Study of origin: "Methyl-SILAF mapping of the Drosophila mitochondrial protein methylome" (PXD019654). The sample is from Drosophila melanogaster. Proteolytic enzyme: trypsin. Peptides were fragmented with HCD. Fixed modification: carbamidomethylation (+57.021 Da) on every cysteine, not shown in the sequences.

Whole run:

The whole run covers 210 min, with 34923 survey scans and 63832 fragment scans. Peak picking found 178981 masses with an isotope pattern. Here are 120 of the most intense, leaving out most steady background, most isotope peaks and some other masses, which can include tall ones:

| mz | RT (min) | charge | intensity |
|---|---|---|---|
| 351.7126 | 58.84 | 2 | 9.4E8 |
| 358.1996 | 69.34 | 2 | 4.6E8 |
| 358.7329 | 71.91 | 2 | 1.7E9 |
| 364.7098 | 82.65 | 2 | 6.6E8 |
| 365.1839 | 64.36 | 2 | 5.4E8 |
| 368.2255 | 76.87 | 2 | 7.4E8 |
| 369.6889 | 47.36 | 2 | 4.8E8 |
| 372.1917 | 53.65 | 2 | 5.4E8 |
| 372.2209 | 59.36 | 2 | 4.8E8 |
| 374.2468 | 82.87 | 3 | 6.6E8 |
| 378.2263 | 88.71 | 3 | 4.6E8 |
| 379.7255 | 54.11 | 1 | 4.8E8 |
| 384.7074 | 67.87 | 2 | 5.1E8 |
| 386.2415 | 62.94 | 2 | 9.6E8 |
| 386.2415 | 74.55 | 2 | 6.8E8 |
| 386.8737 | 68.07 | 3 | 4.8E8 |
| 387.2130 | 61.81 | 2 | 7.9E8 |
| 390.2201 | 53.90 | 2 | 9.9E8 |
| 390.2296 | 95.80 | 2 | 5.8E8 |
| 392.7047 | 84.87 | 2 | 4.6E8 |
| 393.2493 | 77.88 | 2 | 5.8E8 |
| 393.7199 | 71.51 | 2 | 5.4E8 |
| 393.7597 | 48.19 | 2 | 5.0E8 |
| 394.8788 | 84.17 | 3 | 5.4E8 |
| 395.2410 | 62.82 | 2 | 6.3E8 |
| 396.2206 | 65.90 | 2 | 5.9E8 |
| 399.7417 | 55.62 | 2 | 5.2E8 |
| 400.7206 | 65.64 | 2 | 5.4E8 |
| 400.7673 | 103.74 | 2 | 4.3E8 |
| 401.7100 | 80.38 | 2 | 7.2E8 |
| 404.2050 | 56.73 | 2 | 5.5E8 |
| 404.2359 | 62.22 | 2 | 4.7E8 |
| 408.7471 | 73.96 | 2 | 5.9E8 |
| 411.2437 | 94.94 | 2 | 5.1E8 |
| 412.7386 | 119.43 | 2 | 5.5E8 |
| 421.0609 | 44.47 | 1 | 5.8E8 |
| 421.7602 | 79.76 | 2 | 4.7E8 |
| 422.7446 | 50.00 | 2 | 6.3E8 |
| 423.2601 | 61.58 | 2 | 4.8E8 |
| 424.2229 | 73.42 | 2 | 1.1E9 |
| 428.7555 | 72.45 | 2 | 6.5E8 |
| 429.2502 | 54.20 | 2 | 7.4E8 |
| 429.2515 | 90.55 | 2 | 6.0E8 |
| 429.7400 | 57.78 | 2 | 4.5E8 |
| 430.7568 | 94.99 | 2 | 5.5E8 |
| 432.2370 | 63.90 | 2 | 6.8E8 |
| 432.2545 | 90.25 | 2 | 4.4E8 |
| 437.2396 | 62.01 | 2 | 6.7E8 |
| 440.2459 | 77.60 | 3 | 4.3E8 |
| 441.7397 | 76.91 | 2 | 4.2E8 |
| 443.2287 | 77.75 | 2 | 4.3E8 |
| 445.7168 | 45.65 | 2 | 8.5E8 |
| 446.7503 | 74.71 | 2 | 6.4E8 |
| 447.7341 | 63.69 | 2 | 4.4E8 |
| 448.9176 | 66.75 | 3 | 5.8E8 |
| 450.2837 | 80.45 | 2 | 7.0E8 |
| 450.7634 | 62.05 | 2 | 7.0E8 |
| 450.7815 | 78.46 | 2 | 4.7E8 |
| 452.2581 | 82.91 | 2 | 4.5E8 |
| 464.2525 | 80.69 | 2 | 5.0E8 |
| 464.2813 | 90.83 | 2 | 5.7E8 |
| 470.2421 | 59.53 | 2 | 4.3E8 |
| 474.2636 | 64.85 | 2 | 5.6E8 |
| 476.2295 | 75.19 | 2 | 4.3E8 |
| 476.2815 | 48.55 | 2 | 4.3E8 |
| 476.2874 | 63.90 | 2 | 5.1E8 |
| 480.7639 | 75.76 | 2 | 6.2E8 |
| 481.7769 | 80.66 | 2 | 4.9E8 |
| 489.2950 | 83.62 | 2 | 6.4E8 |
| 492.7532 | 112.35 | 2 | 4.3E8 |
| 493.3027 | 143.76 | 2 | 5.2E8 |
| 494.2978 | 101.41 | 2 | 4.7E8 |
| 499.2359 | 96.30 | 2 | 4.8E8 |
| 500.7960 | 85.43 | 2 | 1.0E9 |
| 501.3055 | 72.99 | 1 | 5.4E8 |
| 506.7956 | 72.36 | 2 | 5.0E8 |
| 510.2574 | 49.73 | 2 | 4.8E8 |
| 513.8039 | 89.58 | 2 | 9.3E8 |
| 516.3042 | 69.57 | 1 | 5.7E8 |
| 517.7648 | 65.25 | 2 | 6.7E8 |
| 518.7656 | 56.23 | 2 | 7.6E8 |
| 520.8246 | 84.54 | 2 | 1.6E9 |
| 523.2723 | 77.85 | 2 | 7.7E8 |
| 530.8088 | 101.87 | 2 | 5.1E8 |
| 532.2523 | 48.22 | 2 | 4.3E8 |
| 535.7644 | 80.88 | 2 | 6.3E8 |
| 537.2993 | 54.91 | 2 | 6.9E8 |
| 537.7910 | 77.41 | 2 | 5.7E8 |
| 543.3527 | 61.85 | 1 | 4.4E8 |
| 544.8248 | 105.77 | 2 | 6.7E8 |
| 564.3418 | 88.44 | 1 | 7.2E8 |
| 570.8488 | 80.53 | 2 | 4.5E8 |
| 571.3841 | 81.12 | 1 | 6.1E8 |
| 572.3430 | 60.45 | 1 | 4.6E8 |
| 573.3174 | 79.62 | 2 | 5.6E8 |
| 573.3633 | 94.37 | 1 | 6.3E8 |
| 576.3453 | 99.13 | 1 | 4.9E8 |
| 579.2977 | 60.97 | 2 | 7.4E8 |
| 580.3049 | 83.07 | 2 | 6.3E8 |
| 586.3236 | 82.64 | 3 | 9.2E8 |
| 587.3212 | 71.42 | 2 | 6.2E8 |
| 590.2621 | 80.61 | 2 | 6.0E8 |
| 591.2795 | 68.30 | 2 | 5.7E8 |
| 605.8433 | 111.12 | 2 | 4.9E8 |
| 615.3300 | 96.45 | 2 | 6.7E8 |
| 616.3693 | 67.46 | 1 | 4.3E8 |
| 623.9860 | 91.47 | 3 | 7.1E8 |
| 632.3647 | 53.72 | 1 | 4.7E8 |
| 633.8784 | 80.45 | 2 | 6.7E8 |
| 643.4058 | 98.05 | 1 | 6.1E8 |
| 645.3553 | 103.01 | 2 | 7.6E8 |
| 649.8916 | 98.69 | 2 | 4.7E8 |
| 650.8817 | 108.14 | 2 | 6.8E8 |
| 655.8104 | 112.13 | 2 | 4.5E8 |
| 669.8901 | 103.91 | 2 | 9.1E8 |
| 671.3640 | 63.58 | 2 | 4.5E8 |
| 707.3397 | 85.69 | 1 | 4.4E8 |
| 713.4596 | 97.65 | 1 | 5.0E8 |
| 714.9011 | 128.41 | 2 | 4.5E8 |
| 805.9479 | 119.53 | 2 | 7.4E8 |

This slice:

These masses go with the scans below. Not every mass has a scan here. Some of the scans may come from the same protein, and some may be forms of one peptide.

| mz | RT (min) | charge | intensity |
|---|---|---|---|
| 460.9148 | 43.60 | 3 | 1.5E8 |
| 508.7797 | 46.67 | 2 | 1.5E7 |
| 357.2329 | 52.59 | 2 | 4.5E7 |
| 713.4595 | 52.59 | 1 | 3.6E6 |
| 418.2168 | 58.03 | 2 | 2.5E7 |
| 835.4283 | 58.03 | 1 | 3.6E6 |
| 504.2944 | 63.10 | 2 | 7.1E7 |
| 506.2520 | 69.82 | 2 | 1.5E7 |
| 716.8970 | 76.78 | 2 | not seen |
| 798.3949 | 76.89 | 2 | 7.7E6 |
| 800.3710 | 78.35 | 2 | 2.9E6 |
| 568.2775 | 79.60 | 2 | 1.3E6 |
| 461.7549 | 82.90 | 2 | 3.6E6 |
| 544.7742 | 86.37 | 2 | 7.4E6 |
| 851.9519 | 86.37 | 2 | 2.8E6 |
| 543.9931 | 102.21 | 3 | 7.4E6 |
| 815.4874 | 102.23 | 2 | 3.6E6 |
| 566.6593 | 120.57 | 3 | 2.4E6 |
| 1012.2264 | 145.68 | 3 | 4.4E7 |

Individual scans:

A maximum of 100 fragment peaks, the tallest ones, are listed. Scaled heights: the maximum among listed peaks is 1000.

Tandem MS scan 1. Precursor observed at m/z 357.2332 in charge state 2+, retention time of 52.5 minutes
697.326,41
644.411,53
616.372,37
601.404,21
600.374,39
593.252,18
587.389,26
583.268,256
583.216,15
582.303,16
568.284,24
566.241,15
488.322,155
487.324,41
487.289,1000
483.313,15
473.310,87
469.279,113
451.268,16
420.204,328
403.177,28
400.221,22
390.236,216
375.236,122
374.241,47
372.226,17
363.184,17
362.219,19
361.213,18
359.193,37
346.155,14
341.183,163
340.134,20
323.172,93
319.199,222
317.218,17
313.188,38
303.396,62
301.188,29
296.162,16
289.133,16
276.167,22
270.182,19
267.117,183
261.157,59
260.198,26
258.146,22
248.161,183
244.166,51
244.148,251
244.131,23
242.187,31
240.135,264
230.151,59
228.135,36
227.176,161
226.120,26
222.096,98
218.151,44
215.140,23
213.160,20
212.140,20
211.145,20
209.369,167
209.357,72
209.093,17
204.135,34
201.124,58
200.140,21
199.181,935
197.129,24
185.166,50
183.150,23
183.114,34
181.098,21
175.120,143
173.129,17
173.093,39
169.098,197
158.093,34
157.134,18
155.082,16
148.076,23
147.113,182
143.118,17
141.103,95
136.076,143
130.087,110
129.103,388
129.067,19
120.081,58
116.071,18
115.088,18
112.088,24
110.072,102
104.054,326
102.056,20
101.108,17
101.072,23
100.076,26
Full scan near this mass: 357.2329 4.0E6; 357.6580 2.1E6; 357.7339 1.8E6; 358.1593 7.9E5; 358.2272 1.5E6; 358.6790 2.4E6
Interpretation: LLPAATK
P(correct): 0.99
Protein: hydroxymethylglutaryl-CoA lyase (Hmgcl, Q9VM58)
Marked peaks: 487.289 is y5, 199.181 is a2, 129.103 is y1-H2O, 240.135 is PAA internal, 244.148 is y5^2, 319.199 is y3, 390.236 is y4, 169.098 is PA internal, 248.161 is y2, 147.113 is y1, 341.183 is PAAT internal, 227.176 is b2, 469.279 is y5-H2O, 130.087 is y1-NH3, 141.103 is PA-CO internal, 230.151 is y2-H2O, 173.093 is AT internal, 600.374 is y6, 301.188 is y3-H2O, 226.120 is AAT-H2O internal, 183.150 is LP-CO internal, 244.131 is AAT internal, 211.145 is LP internal, 372.226 is y4-H2O, 101.108 is imm(K), 155.082 is AT-H2O internal

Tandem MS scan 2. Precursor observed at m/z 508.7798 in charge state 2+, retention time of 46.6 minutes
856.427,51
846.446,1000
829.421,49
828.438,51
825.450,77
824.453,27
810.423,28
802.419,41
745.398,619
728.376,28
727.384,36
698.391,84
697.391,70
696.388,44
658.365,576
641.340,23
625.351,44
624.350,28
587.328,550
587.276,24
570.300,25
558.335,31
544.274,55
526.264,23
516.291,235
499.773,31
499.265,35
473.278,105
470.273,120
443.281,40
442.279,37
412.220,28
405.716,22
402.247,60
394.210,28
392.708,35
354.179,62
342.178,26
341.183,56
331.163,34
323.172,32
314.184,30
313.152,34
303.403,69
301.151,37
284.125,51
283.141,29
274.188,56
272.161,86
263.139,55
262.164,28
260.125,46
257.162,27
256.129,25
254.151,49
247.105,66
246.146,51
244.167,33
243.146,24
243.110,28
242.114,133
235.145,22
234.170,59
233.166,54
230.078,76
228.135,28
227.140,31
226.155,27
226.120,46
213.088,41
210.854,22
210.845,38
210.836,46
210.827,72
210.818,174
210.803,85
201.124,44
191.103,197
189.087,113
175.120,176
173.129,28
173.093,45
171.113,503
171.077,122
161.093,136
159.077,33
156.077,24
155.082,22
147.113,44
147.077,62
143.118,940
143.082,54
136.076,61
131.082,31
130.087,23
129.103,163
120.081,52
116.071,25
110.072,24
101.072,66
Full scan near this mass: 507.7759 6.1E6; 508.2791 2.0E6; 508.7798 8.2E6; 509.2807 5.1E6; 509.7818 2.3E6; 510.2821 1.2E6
Interpretation: AVTSAANQVR
P(correct): 0.99
Protein: hydroxymethylglutaryl-CoA lyase (Hmgcl, Q9VM58)
Marked peaks: 846.446 is y8, 143.118 is a2, 745.398 is y7, 658.365 is y6, 587.328 is y5, 171.113 is b2, 516.291 is y4, 175.120 is y1, 161.093 is TS-CO internal, 242.114 is TSA-H2O internal, 171.077 is TS-H2O internal, 189.087 is TS internal, 272.161 is b3, 101.072 is imm(Q), 402.247 is y3, 274.188 is y2, 341.183 is b4-H2O, 143.082 is AA internal, 828.438 is y8-H2O, 254.151 is b3-H2O, 829.421 is y8-NH3, 260.125 is TSA internal, 201.124 is VT internal, 727.384 is y7-H2O, 499.265 is y4-NH3, 331.163 is TSAA internal, 244.167 is a3, 159.077 is SA internal, 131.082 is SA-CO internal, 499.773 is parent-H2O^2, 412.220 is b5-H2O, 228.135 is QV internal, 173.129 is VT-CO internal, 243.110 is NQ internal, 728.376 is y7-NH3, 257.162 is y2-NH3, 342.178 is NQV internal, 570.300 is y5-NH3, 641.340 is y6-NH3

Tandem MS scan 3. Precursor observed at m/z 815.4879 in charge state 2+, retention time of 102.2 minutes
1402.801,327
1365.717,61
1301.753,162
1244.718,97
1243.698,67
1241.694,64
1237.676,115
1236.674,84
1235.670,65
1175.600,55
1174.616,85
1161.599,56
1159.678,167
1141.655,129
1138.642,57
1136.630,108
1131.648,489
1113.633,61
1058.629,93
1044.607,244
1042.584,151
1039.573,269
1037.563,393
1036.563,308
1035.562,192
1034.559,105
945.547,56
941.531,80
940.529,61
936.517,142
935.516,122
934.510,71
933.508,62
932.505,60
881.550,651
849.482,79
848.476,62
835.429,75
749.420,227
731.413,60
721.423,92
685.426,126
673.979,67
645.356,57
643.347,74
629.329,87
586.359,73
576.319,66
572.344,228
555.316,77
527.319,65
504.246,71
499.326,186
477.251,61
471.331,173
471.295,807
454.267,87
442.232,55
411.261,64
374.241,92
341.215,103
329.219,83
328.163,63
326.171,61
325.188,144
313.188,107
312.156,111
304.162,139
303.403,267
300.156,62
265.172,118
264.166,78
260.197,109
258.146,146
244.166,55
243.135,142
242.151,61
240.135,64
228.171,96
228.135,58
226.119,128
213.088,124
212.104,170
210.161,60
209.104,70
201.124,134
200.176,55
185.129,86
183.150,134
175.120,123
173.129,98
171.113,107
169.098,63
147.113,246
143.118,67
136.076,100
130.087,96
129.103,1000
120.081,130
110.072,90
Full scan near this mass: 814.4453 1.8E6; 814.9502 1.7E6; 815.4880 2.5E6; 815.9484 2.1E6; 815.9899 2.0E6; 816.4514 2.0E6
Interpretation: KVTGISYPVLTPNLK
P(correct): 0.99
Protein: hydroxymethylglutaryl-CoA lyase (Hmgcl, Q9VM58)
Marked peaks: 129.103 is y1-H2O, 471.295 is y4, 881.550 is y8, 1131.648 is y10, 1402.801 is y13, 147.113 is y1, 1044.607 is y9, 572.344 is y5, 749.420 is b7, 499.326 is b5, 471.331 is a5, 1159.678 is b11, 1301.753 is y12, 258.146 is VTG internal, 325.188 is PNL internal, 685.426 is y6, 260.197 is y2, 136.076 is imm(Y), 1244.718 is y11, 228.171 is b2, 130.087 is y1-NH3, 1058.629 is b10, 374.241 is y3, 721.423 is a7, 454.267 is y4-NH3, 329.219 is b3, 555.316 is y5-NH3, 586.359 is b6, 411.261 is PVLT internal, 240.135 is VTG-H2O internal, 1113.633 is y10-H2O, 731.413 is b7-H2O, 210.161 is b2-H2O, 945.547 is b9, 200.176 is a2

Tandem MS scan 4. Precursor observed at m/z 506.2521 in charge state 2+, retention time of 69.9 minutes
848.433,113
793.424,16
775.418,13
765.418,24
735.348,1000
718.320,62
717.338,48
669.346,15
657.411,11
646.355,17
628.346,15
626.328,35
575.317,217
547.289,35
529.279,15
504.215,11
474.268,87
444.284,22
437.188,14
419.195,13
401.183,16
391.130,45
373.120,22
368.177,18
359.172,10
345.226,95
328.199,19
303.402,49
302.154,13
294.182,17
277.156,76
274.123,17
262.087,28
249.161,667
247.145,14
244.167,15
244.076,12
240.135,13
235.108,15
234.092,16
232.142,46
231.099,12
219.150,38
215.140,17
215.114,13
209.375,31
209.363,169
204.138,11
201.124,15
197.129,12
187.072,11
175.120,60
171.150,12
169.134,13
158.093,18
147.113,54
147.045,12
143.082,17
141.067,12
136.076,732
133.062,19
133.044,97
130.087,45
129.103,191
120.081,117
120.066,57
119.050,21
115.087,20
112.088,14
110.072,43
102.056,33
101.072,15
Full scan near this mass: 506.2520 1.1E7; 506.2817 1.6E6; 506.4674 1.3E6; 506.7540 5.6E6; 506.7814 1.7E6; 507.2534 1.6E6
Interpretation: YICTELGR
P(correct): 0.99
Protein: hydroxymethylglutaryl-CoA lyase (Hmgcl, Q9VM58)
Marked peaks: 735.348 is y6, 136.076 is imm(Y), 249.161 is a2, 575.317 is y5, 848.433 is y7, 133.044 is imm(C(cam)), 345.226 is y3, 474.268 is y4, 277.156 is b2, 718.320 is y6-NH3, 175.120 is y1, 717.338 is y6-H2O, 232.142 is y2, 391.130 is CTE internal, 102.056 is imm(E), 262.087 is CT internal, 373.120 is CTE-H2O internal, 328.199 is y3-NH3, 368.177 is y6^2, 158.093 is y1-NH3, 274.123 is IC internal, 234.092 is CT-CO internal, 112.088 is imm(R-NH3), 437.188 is b3, 215.114 is y2-NH3, 244.076 is CT-H2O internal, 231.099 is TE internal, 504.215 is ICTE internal, 359.172 is y6-H2O^2

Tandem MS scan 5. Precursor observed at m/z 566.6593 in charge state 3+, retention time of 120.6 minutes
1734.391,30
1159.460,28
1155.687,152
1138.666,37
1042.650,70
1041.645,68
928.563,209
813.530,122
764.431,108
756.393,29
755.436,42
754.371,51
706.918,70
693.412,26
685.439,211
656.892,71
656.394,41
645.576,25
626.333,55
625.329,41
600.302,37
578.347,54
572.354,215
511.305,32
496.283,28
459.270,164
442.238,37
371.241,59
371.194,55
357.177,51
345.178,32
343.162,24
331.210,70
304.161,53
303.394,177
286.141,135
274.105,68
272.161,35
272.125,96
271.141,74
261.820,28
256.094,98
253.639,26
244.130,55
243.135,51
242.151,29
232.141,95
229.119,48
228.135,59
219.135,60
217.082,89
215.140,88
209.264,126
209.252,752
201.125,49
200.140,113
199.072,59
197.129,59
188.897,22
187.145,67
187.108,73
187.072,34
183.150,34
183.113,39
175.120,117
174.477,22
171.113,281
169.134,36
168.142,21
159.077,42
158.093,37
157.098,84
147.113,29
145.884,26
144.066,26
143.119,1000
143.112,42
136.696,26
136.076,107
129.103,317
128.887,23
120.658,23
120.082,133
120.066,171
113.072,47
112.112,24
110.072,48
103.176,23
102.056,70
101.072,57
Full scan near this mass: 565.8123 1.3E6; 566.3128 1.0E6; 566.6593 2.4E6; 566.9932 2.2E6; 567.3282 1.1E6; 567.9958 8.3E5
Interpretation: GLDTGVNLDKLIQVGR
P(correct): 0.99
Protein: hydroxymethylglutaryl-CoA lyase (Hmgcl, Q9VM58)
Marked peaks: 143.119 is a2, 129.103 is GV-CO internal, 171.113 is b2, 572.354 is y5, 685.439 is y6, 928.563 is y8, 459.270 is y4, 1155.687 is y10, 286.141 is b3, 813.530 is y7, 175.120 is y1, 200.140 is NL-CO internal, 764.431 is y14^2, 256.094 is DTG-H2O internal, 232.141 is y2, 217.082 is DT internal, 157.098 is GV internal, 271.141 is GVN internal, 706.918 is y13^2, 331.210 is y3, 1042.650 is y9+i, 274.105 is DTG internal, 1041.645 is y9, 199.072 is DT-H2O internal, 228.135 is NL internal, 101.072 is imm(Q), 244.130 is DK internal, 578.347 is y10^2, 201.125 is LD-CO internal, 229.119 is LD internal, 159.077 is TG internal, 656.394 is y12^2, 442.238 is y4-NH3, 1138.666 is y10-NH3, 158.093 is y1-NH3, 242.151 is IQ internal, 343.162 is NLD internal

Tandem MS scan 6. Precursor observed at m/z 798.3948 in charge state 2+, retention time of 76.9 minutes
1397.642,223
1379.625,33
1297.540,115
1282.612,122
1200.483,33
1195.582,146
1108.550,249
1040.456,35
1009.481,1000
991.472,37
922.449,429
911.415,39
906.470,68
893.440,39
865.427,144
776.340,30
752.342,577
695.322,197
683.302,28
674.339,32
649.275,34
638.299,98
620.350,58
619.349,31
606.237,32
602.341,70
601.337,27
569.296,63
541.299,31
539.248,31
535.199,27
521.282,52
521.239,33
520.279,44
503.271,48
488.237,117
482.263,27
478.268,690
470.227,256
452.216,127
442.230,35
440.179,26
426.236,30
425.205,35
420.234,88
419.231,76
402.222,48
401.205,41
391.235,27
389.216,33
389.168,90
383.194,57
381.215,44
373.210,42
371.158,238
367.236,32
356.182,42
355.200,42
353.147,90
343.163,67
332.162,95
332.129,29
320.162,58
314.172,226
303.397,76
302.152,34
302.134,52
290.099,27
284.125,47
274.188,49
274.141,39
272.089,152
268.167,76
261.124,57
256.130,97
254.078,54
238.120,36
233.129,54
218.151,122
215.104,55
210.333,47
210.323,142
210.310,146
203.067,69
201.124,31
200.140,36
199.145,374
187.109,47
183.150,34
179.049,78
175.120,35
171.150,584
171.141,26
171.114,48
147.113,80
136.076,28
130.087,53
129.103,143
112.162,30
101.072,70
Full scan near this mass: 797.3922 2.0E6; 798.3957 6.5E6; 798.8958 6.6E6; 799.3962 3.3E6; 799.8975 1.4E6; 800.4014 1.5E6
Interpretation: VVDSSVSGLGGCPYAK
P(correct): 0.99
Protein: hydroxymethylglutaryl-CoA lyase (Hmgcl, Q9VM58)
Marked peaks: 1009.481 is y10, 478.268 is y4, 171.150 is a2, 752.342 is y7, 922.449 is y9, 199.145 is b2, 470.227 is b5-H2O, 1108.550 is y11, 314.172 is b3, 1397.642 is y14, 695.322 is y6, 272.089 is DSS-H2O internal, 1195.582 is y12, 865.427 is y8, 129.103 is y1-H2O, 1282.612 is y13, 218.151 is y2, 488.237 is b5, 638.299 is y5, 256.130 is SSV-H2O internal, 332.162 is PYA internal, 389.168 is VDSS internal, 147.113 is y1, 203.067 is DS internal, 569.296 is b6-H2O, 261.124 is PY internal, 383.194 is b4-H2O, 215.104 is VD internal, 233.129 is PY-CO internal, 130.087 is y1-NH3, 302.134 is VDS internal, 171.114 is GL internal, 284.125 is VDS-H2O internal, 187.109 is SV internal, 381.215 is y3, 373.210 is a4, 401.205 is b4, 274.141 is SSV internal, 991.472 is y10-H2O, 200.140 is y2-H2O, 1379.625 is y14-H2O, 674.339 is b7, 201.124 is y2-NH3, 136.076 is imm(Y), 290.099 is DSS internal

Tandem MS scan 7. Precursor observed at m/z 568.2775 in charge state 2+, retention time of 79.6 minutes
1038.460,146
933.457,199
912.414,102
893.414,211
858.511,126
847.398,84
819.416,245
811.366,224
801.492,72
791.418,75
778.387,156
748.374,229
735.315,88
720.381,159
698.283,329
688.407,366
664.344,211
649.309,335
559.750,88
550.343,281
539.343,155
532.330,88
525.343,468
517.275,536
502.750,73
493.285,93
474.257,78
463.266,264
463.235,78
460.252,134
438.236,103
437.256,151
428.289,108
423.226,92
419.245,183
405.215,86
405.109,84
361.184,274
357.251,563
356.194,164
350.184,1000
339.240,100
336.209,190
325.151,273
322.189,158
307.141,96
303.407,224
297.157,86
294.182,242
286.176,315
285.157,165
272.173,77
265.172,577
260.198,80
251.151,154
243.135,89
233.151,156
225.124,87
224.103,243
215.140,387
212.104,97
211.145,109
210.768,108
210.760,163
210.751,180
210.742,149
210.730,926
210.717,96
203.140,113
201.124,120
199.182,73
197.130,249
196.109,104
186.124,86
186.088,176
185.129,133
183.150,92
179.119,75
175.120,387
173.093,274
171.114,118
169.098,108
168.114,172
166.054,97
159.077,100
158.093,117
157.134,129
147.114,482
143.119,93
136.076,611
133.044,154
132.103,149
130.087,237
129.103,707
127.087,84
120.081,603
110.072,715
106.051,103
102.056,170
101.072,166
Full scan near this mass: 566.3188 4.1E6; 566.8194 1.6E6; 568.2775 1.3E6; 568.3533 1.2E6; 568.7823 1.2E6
Interpretation: ELDNFGVGER
P(correct): 0.99
Protein: RE74917p (tobi, Q9VBR6)
Marked peaks: 120.081 is imm(F), 517.275 is y5, 175.120 is y1, 215.140 is a2, 361.184 is y3, 664.344 is y6, 893.414 is y8, 102.056 is a1, 778.387 is y7, 460.252 is y4, 158.093 is y1-NH3, 243.135 is b2, 225.124 is b2-H2O

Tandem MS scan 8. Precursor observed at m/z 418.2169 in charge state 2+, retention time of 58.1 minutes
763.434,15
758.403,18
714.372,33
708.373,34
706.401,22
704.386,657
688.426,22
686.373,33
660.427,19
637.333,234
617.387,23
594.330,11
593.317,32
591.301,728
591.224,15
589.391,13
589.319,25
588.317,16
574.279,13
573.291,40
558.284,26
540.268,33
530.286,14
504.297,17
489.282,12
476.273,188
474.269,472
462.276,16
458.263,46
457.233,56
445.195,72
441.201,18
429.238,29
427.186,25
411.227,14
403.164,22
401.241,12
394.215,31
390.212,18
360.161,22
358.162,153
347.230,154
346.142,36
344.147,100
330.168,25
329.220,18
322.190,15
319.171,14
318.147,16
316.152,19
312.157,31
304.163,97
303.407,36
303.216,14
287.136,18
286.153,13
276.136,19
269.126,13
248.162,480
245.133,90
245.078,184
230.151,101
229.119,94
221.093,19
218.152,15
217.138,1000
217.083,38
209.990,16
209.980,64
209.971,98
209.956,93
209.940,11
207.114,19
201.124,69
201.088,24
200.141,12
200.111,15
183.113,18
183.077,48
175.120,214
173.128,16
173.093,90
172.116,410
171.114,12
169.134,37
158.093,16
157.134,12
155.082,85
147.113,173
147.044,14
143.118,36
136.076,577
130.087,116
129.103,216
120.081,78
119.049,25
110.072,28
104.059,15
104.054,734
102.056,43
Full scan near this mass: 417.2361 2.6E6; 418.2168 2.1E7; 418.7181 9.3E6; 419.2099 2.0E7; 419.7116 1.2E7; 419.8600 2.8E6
Interpretation: MLDEVTK
P(correct): 0.99
Protein: hydroxymethylglutaryl-CoA lyase (Hmgcl, Q9VM58)
Marked peaks: 217.138 is a2, 104.054 is imm(M), 591.301 is y5, 704.386 is y6, 248.162 is y2, 129.103 is y1-H2O, 476.273 is y4, 245.078 is DE internal, 147.113 is y1, 347.230 is y3, 358.162 is LDE internal, 130.087 is y1-NH3, 230.151 is y2-H2O, 344.147 is DEV internal, 229.119 is LD internal, 245.133 is b2, 445.195 is DEVT internal, 201.124 is VT internal, 457.233 is LDEV internal, 458.263 is y4-H2O, 102.056 is imm(E), 573.291 is y5-H2O, 217.083 is DE-CO internal, 686.373 is y6-H2O, 312.157 is EVT-H2O internal, 330.168 is EVT internal, 360.161 is b3, 329.220 is y3-H2O, 183.113 is VT-H2O internal, 173.128 is VT-CO internal, 574.279 is y5-NH3

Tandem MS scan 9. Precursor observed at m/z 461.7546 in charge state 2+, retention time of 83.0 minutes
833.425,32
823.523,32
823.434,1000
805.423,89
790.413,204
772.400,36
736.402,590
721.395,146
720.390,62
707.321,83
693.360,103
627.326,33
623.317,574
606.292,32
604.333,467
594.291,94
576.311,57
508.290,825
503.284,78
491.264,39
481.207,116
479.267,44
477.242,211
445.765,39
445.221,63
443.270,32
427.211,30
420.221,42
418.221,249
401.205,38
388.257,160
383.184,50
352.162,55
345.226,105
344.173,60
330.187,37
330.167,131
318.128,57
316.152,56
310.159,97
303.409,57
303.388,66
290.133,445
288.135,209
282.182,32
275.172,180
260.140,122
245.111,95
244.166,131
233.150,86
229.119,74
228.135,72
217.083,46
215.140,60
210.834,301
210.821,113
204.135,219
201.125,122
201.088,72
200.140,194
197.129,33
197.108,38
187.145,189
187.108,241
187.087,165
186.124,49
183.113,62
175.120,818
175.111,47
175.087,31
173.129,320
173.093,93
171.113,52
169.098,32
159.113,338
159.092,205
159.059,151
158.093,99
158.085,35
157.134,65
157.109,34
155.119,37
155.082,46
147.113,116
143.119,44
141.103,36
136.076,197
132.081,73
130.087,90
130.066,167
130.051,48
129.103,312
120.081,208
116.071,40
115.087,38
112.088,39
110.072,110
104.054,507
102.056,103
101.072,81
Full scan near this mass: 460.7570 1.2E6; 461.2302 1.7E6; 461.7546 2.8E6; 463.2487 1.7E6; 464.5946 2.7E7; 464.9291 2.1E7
Interpretation: VSLDYGIR
P(correct): 0.99
Protein: hydroxymethylglutaryl-CoA lyase (Hmgcl, Q9VM58)
Marked peaks: 823.434 is y7, 508.290 is y4, 175.120 is y1, 736.402 is y6, 623.317 is y5, 159.113 is a2, 187.108 is b2, 136.076 is imm(Y), 345.226 is y3, 158.093 is y1-NH3, 805.423 is y7-H2O, 316.152 is SLD internal, 491.264 is y4-NH3, 112.088 is imm(R-NH3), 157.109 is y1-H2O, 169.098 is b2-H2O, 606.292 is y5-NH3, 282.182 is b3-H2O

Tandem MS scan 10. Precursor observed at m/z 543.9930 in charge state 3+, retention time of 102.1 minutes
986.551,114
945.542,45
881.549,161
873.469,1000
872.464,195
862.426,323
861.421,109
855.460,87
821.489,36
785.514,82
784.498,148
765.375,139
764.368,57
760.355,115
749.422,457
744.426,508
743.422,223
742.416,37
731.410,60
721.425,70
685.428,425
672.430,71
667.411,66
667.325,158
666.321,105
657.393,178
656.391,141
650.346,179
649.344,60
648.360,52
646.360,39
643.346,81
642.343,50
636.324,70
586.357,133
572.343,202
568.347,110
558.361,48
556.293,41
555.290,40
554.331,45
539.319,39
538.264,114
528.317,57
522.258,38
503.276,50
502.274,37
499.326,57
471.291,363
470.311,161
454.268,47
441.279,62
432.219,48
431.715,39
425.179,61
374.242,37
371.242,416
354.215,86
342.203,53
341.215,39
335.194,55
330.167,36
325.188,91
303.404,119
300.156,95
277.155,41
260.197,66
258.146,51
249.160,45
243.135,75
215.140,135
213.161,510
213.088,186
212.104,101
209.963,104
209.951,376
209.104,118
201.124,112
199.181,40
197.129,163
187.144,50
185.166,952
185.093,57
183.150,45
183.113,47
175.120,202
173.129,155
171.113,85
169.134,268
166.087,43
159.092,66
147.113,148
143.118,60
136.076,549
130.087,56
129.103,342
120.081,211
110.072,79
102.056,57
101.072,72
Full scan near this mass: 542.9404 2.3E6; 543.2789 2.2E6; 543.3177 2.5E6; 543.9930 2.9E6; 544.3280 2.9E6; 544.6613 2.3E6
The same neutral mass as scan 3, at another charge and at about the same time. The peaks in common include that scan's b9, y1, y2, y3, y4, y5, y6 and y8.
Interpretation: KVTGISYPVLTPNLK
P(correct): 0.99
Protein: hydroxymethylglutaryl-CoA lyase (Hmgcl, Q9VM58)
Marked peaks: 136.076 is imm(Y), 749.422 is b7, 685.428 is y6, 471.291 is y4, 129.103 is y1-H2O, 572.343 is y5, 881.549 is y8, 784.498 is y7, 147.113 is y1, 586.357 is b6, 568.347 is b6-H2O, 325.188 is PNL internal, 721.425 is a7, 260.197 is y2, 667.411 is y6-H2O, 441.279 is y8^2, 731.410 is b7-H2O, 499.326 is b5, 130.087 is y1-NH3, 258.146 is VTG internal, 558.361 is a6, 454.268 is y4-NH3, 554.331 is y5-H2O, 945.542 is b9, 374.242 is y3

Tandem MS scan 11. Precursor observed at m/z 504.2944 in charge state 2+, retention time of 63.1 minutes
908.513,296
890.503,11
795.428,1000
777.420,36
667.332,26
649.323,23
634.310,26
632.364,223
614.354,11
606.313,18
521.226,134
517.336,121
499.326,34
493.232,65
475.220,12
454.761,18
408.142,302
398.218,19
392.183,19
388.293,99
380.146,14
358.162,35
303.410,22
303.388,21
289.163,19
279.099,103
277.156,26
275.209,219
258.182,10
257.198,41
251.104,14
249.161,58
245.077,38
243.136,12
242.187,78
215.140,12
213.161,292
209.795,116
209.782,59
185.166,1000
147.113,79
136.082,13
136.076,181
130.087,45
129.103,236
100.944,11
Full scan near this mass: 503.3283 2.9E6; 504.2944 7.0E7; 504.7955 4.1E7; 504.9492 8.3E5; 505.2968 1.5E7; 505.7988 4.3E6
Interpretation: LVEDYLKK
P(correct): 0.35
Runners-up: VLEDYLKK (0.20); another sequence or form (0.45)
The order of two neighbouring residues is in doubt.
Protein: Alcohol dehydrogenase class-3 (Fdh, P46415), if the peptide is right
Marked peaks (first sequence): 795.428 is y6, 185.166 is a2, 408.142 is EDY internal, 213.161 is b2, 129.103 is y1-H2O, 275.209 is y2, 136.076 is imm(Y), 521.226 is EDYL internal, 279.099 is DY internal, 388.293 is y3, 147.113 is y1, 242.187 is LK internal, 249.161 is YL-CO internal, 130.087 is y1-NH3, 257.198 is y2-H2O, 245.077 is ED internal, 777.420 is y6-H2O, 277.156 is YL internal, 392.183 is DYL internal, 398.218 is y6^2, 251.104 is DY-CO internal, 258.182 is y2-NH3

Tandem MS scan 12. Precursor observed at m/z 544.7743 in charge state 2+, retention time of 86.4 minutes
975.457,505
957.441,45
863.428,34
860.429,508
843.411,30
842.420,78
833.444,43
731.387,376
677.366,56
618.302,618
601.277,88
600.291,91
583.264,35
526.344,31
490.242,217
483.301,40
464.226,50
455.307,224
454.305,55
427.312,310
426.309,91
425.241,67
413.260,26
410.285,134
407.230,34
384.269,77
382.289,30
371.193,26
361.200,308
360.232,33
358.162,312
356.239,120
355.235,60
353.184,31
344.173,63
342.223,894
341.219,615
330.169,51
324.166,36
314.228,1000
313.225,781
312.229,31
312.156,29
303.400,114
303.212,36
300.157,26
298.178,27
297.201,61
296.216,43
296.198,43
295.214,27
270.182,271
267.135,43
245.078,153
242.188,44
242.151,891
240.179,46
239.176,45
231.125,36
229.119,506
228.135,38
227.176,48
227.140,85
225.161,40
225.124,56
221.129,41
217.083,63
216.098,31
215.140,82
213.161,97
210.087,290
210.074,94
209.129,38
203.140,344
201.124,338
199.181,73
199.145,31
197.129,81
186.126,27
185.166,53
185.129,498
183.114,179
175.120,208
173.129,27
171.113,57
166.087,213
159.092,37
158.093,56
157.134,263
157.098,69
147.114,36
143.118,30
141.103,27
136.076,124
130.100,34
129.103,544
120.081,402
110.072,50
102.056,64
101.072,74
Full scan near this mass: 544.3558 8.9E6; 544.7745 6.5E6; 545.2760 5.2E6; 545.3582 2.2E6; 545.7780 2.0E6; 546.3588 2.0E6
Interpretation: LDEIQEWR
P(correct): 0.99
Protein: 5-hydroxyisourate hydrolase (anon-AE003828.1, A1Z8C9)
Marked peaks: 618.302 is y4, 860.429 is y6, 229.119 is b2, 975.457 is y7, 731.387 is y5, 201.124 is a2, 358.162 is b3, 361.200 is y2, 490.242 is y3, 175.120 is y1, 600.291 is y4-H2O, 601.277 is y4-NH3, 842.420 is y6-H2O, 101.072 is imm(Q), 102.056 is imm(E), 344.173 is y2-NH3, 158.093 is y1-NH3, 330.169 is a3, 957.441 is y7-H2O, 159.092 is imm(W), 353.184 is EIQ-H2O internal, 371.193 is EIQ internal

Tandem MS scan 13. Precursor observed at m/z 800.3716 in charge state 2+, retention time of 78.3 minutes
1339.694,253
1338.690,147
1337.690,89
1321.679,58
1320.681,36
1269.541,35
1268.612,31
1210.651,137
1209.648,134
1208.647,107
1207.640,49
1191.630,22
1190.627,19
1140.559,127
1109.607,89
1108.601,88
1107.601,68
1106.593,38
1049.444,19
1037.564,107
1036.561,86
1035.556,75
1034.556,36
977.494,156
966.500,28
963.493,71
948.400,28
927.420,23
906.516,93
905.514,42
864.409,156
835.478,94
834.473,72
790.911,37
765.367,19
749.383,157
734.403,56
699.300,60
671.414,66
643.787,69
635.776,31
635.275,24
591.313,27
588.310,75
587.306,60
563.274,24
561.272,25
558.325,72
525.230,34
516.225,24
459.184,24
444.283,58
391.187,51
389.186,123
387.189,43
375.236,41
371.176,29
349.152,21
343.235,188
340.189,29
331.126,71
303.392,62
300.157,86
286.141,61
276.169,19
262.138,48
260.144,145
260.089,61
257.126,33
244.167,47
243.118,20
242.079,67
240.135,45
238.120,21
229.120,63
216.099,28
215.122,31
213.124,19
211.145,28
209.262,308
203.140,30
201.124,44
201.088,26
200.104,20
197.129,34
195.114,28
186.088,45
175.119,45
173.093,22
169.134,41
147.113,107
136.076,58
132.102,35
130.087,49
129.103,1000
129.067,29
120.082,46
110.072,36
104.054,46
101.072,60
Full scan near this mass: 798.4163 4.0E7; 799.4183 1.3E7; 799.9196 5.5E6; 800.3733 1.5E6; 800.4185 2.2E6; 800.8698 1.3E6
Interpretation: DLAVHCHDTYGQAL
P(correct): 0.60
Runners-up: another sequence or form (0.40)
Protein: hydroxymethylglutaryl-CoA lyase (Hmgcl, Q9VM58), if the peptide is right
Marked peaks: 300.157 is b3, 229.120 is b2, 699.300 is b12^2, 101.072 is imm(Q), 136.076 is imm(Y), 201.124 is a2, 110.072 is imm(H), 132.102 is y1, 1269.541 is b11, 525.230 is b9^2, 635.776 is b11^2+i, 203.140 is y2, 948.400 is b8, 635.275 is b11^2, 516.225 is b9-H2O^2, 1049.444 is b9

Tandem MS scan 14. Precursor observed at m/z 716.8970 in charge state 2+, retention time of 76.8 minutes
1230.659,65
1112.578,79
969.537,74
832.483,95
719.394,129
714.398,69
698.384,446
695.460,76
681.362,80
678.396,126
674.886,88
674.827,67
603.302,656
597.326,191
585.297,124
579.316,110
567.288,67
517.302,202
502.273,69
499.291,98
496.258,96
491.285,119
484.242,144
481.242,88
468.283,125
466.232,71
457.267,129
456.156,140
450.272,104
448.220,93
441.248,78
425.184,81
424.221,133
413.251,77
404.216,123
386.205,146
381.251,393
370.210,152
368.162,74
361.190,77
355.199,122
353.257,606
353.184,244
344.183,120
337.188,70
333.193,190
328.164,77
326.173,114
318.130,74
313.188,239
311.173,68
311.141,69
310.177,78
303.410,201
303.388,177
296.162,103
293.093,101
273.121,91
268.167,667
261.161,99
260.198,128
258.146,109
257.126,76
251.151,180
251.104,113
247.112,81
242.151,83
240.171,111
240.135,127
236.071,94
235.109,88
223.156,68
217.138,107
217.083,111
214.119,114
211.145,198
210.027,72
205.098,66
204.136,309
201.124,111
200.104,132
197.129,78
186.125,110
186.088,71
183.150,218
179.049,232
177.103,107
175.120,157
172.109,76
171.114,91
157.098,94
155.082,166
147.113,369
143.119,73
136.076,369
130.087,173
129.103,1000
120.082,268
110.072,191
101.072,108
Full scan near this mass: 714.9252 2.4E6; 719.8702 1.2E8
Interpretation: KFSTHILDTSVGK
P(correct): 0.90
Protein: 5-hydroxyisourate hydrolase (anon-AE003828.1, A1Z8C9)
Marked peaks: 129.103 is y1-H2O, 147.113 is y1, 204.136 is y2, 120.082 is imm(F), 110.072 is imm(H), 130.087 is y1-NH3, 719.394 is y7, 491.285 is y5, 186.125 is y2-H2O, 579.316 is y11^2, 832.483 is y8, 1112.578 is b10-H2O, 969.537 is y9, 714.398 is b6

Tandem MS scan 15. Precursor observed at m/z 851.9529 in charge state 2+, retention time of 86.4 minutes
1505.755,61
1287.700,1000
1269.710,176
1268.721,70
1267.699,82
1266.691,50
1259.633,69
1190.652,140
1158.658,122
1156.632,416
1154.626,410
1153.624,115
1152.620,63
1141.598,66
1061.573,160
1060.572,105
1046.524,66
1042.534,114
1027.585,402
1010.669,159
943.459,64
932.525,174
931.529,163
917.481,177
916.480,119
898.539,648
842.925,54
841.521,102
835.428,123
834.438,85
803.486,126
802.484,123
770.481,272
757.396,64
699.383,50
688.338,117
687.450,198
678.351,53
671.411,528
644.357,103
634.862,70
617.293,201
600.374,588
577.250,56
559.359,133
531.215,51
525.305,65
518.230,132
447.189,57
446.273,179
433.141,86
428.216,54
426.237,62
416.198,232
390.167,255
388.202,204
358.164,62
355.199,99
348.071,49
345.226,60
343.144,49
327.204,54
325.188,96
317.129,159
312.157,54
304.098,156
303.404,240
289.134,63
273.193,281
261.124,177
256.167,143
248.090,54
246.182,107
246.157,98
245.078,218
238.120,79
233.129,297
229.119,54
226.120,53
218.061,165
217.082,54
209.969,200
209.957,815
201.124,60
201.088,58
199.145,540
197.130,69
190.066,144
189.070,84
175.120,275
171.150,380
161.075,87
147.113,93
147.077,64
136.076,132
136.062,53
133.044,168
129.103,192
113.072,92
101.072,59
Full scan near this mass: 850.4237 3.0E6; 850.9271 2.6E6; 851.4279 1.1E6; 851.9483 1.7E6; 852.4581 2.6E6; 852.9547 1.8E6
Interpretation: VVGCPYEGAVAPSAVVK
P(correct): 0.99
Protein: hydroxymethylglutaryl-CoA lyase (Hmgcl, Q9VM58)
Marked peaks: 1287.700 is y13, 898.539 is y10, 600.374 is y6, 199.145 is b2, 671.411 is y7, 1027.585 is y11, 171.150 is a2, 770.481 is y8, 390.167 is PYE internal, 416.198 is b4, 388.202 is a4, 617.293 is PYEGAV internal, 129.103 is y1-H2O, 133.044 is imm(C(cam)), 317.129 is VGC internal, 256.167 is b3, 1190.652 is y12, 136.076 is imm(Y), 518.230 is PYEGA internal, 246.182 is y2, 644.357 is y13^2, 841.521 is y9, 355.199 is VAPS internal, 147.113 is y1, 447.189 is PYEG internal

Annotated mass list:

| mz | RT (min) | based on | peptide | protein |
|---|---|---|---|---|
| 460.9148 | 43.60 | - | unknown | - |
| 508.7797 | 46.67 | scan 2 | AVTSAANQVR | Hmgcl |
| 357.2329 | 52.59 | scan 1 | LLPAATK | Hmgcl |
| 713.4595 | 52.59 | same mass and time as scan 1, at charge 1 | LLPAATK | Hmgcl |
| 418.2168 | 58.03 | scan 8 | MLDEVTK | Hmgcl |
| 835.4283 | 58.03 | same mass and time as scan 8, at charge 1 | MLDEVTK | Hmgcl |
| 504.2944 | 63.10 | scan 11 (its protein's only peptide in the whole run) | LVEDYLKK (only a guess) | Fdh, if the peptide is right (rests on one peptide) |
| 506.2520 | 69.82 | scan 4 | YICTELGR | Hmgcl |
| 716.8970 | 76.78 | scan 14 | KFSTHILDTSVGK | 5-hydroxyisourate hydrolase (A1Z8C9) |
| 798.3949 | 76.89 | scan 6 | VVDSSVSGLGGCPYAK | Hmgcl |
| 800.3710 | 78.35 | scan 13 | DLAVHCHDTYGQAL (uncertain) | Hmgcl, if the peptide is right |
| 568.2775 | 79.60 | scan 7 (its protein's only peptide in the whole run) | ELDNFGVGER | tobi (rests on one peptide) |
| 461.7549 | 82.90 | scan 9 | VSLDYGIR | Hmgcl |
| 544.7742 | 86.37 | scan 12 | LDEIQEWR | 5-hydroxyisourate hydrolase (A1Z8C9) |
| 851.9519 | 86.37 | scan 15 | VVGCPYEGAVAPSAVVK | Hmgcl |
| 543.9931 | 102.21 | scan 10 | KVTGISYPVLTPNLK | Hmgcl |
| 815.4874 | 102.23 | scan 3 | KVTGISYPVLTPNLK | Hmgcl |
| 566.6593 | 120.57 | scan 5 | GLDTGVNLDKLIQVGR | Hmgcl |
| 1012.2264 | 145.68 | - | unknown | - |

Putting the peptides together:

- Scans 1, 2, 3, 4, 5, 6, 8, 9, 10 and 15: 9 peptides of hydroxymethylglutaryl-CoA lyase (Hmgcl, Q9VM58). These scans cover residues 18-27, 43-49, 90-104, 164-180, 210-216, 240-263 and 282-305 of its 323 residues. Scan 13 may belong here too.
- Scans 12 and 14: 2 peptides of 5-hydroxyisourate hydrolase (anon-AE003828.1, A1Z8C9). These scans cover residues 5-17 and 29-36 of its 113 residues.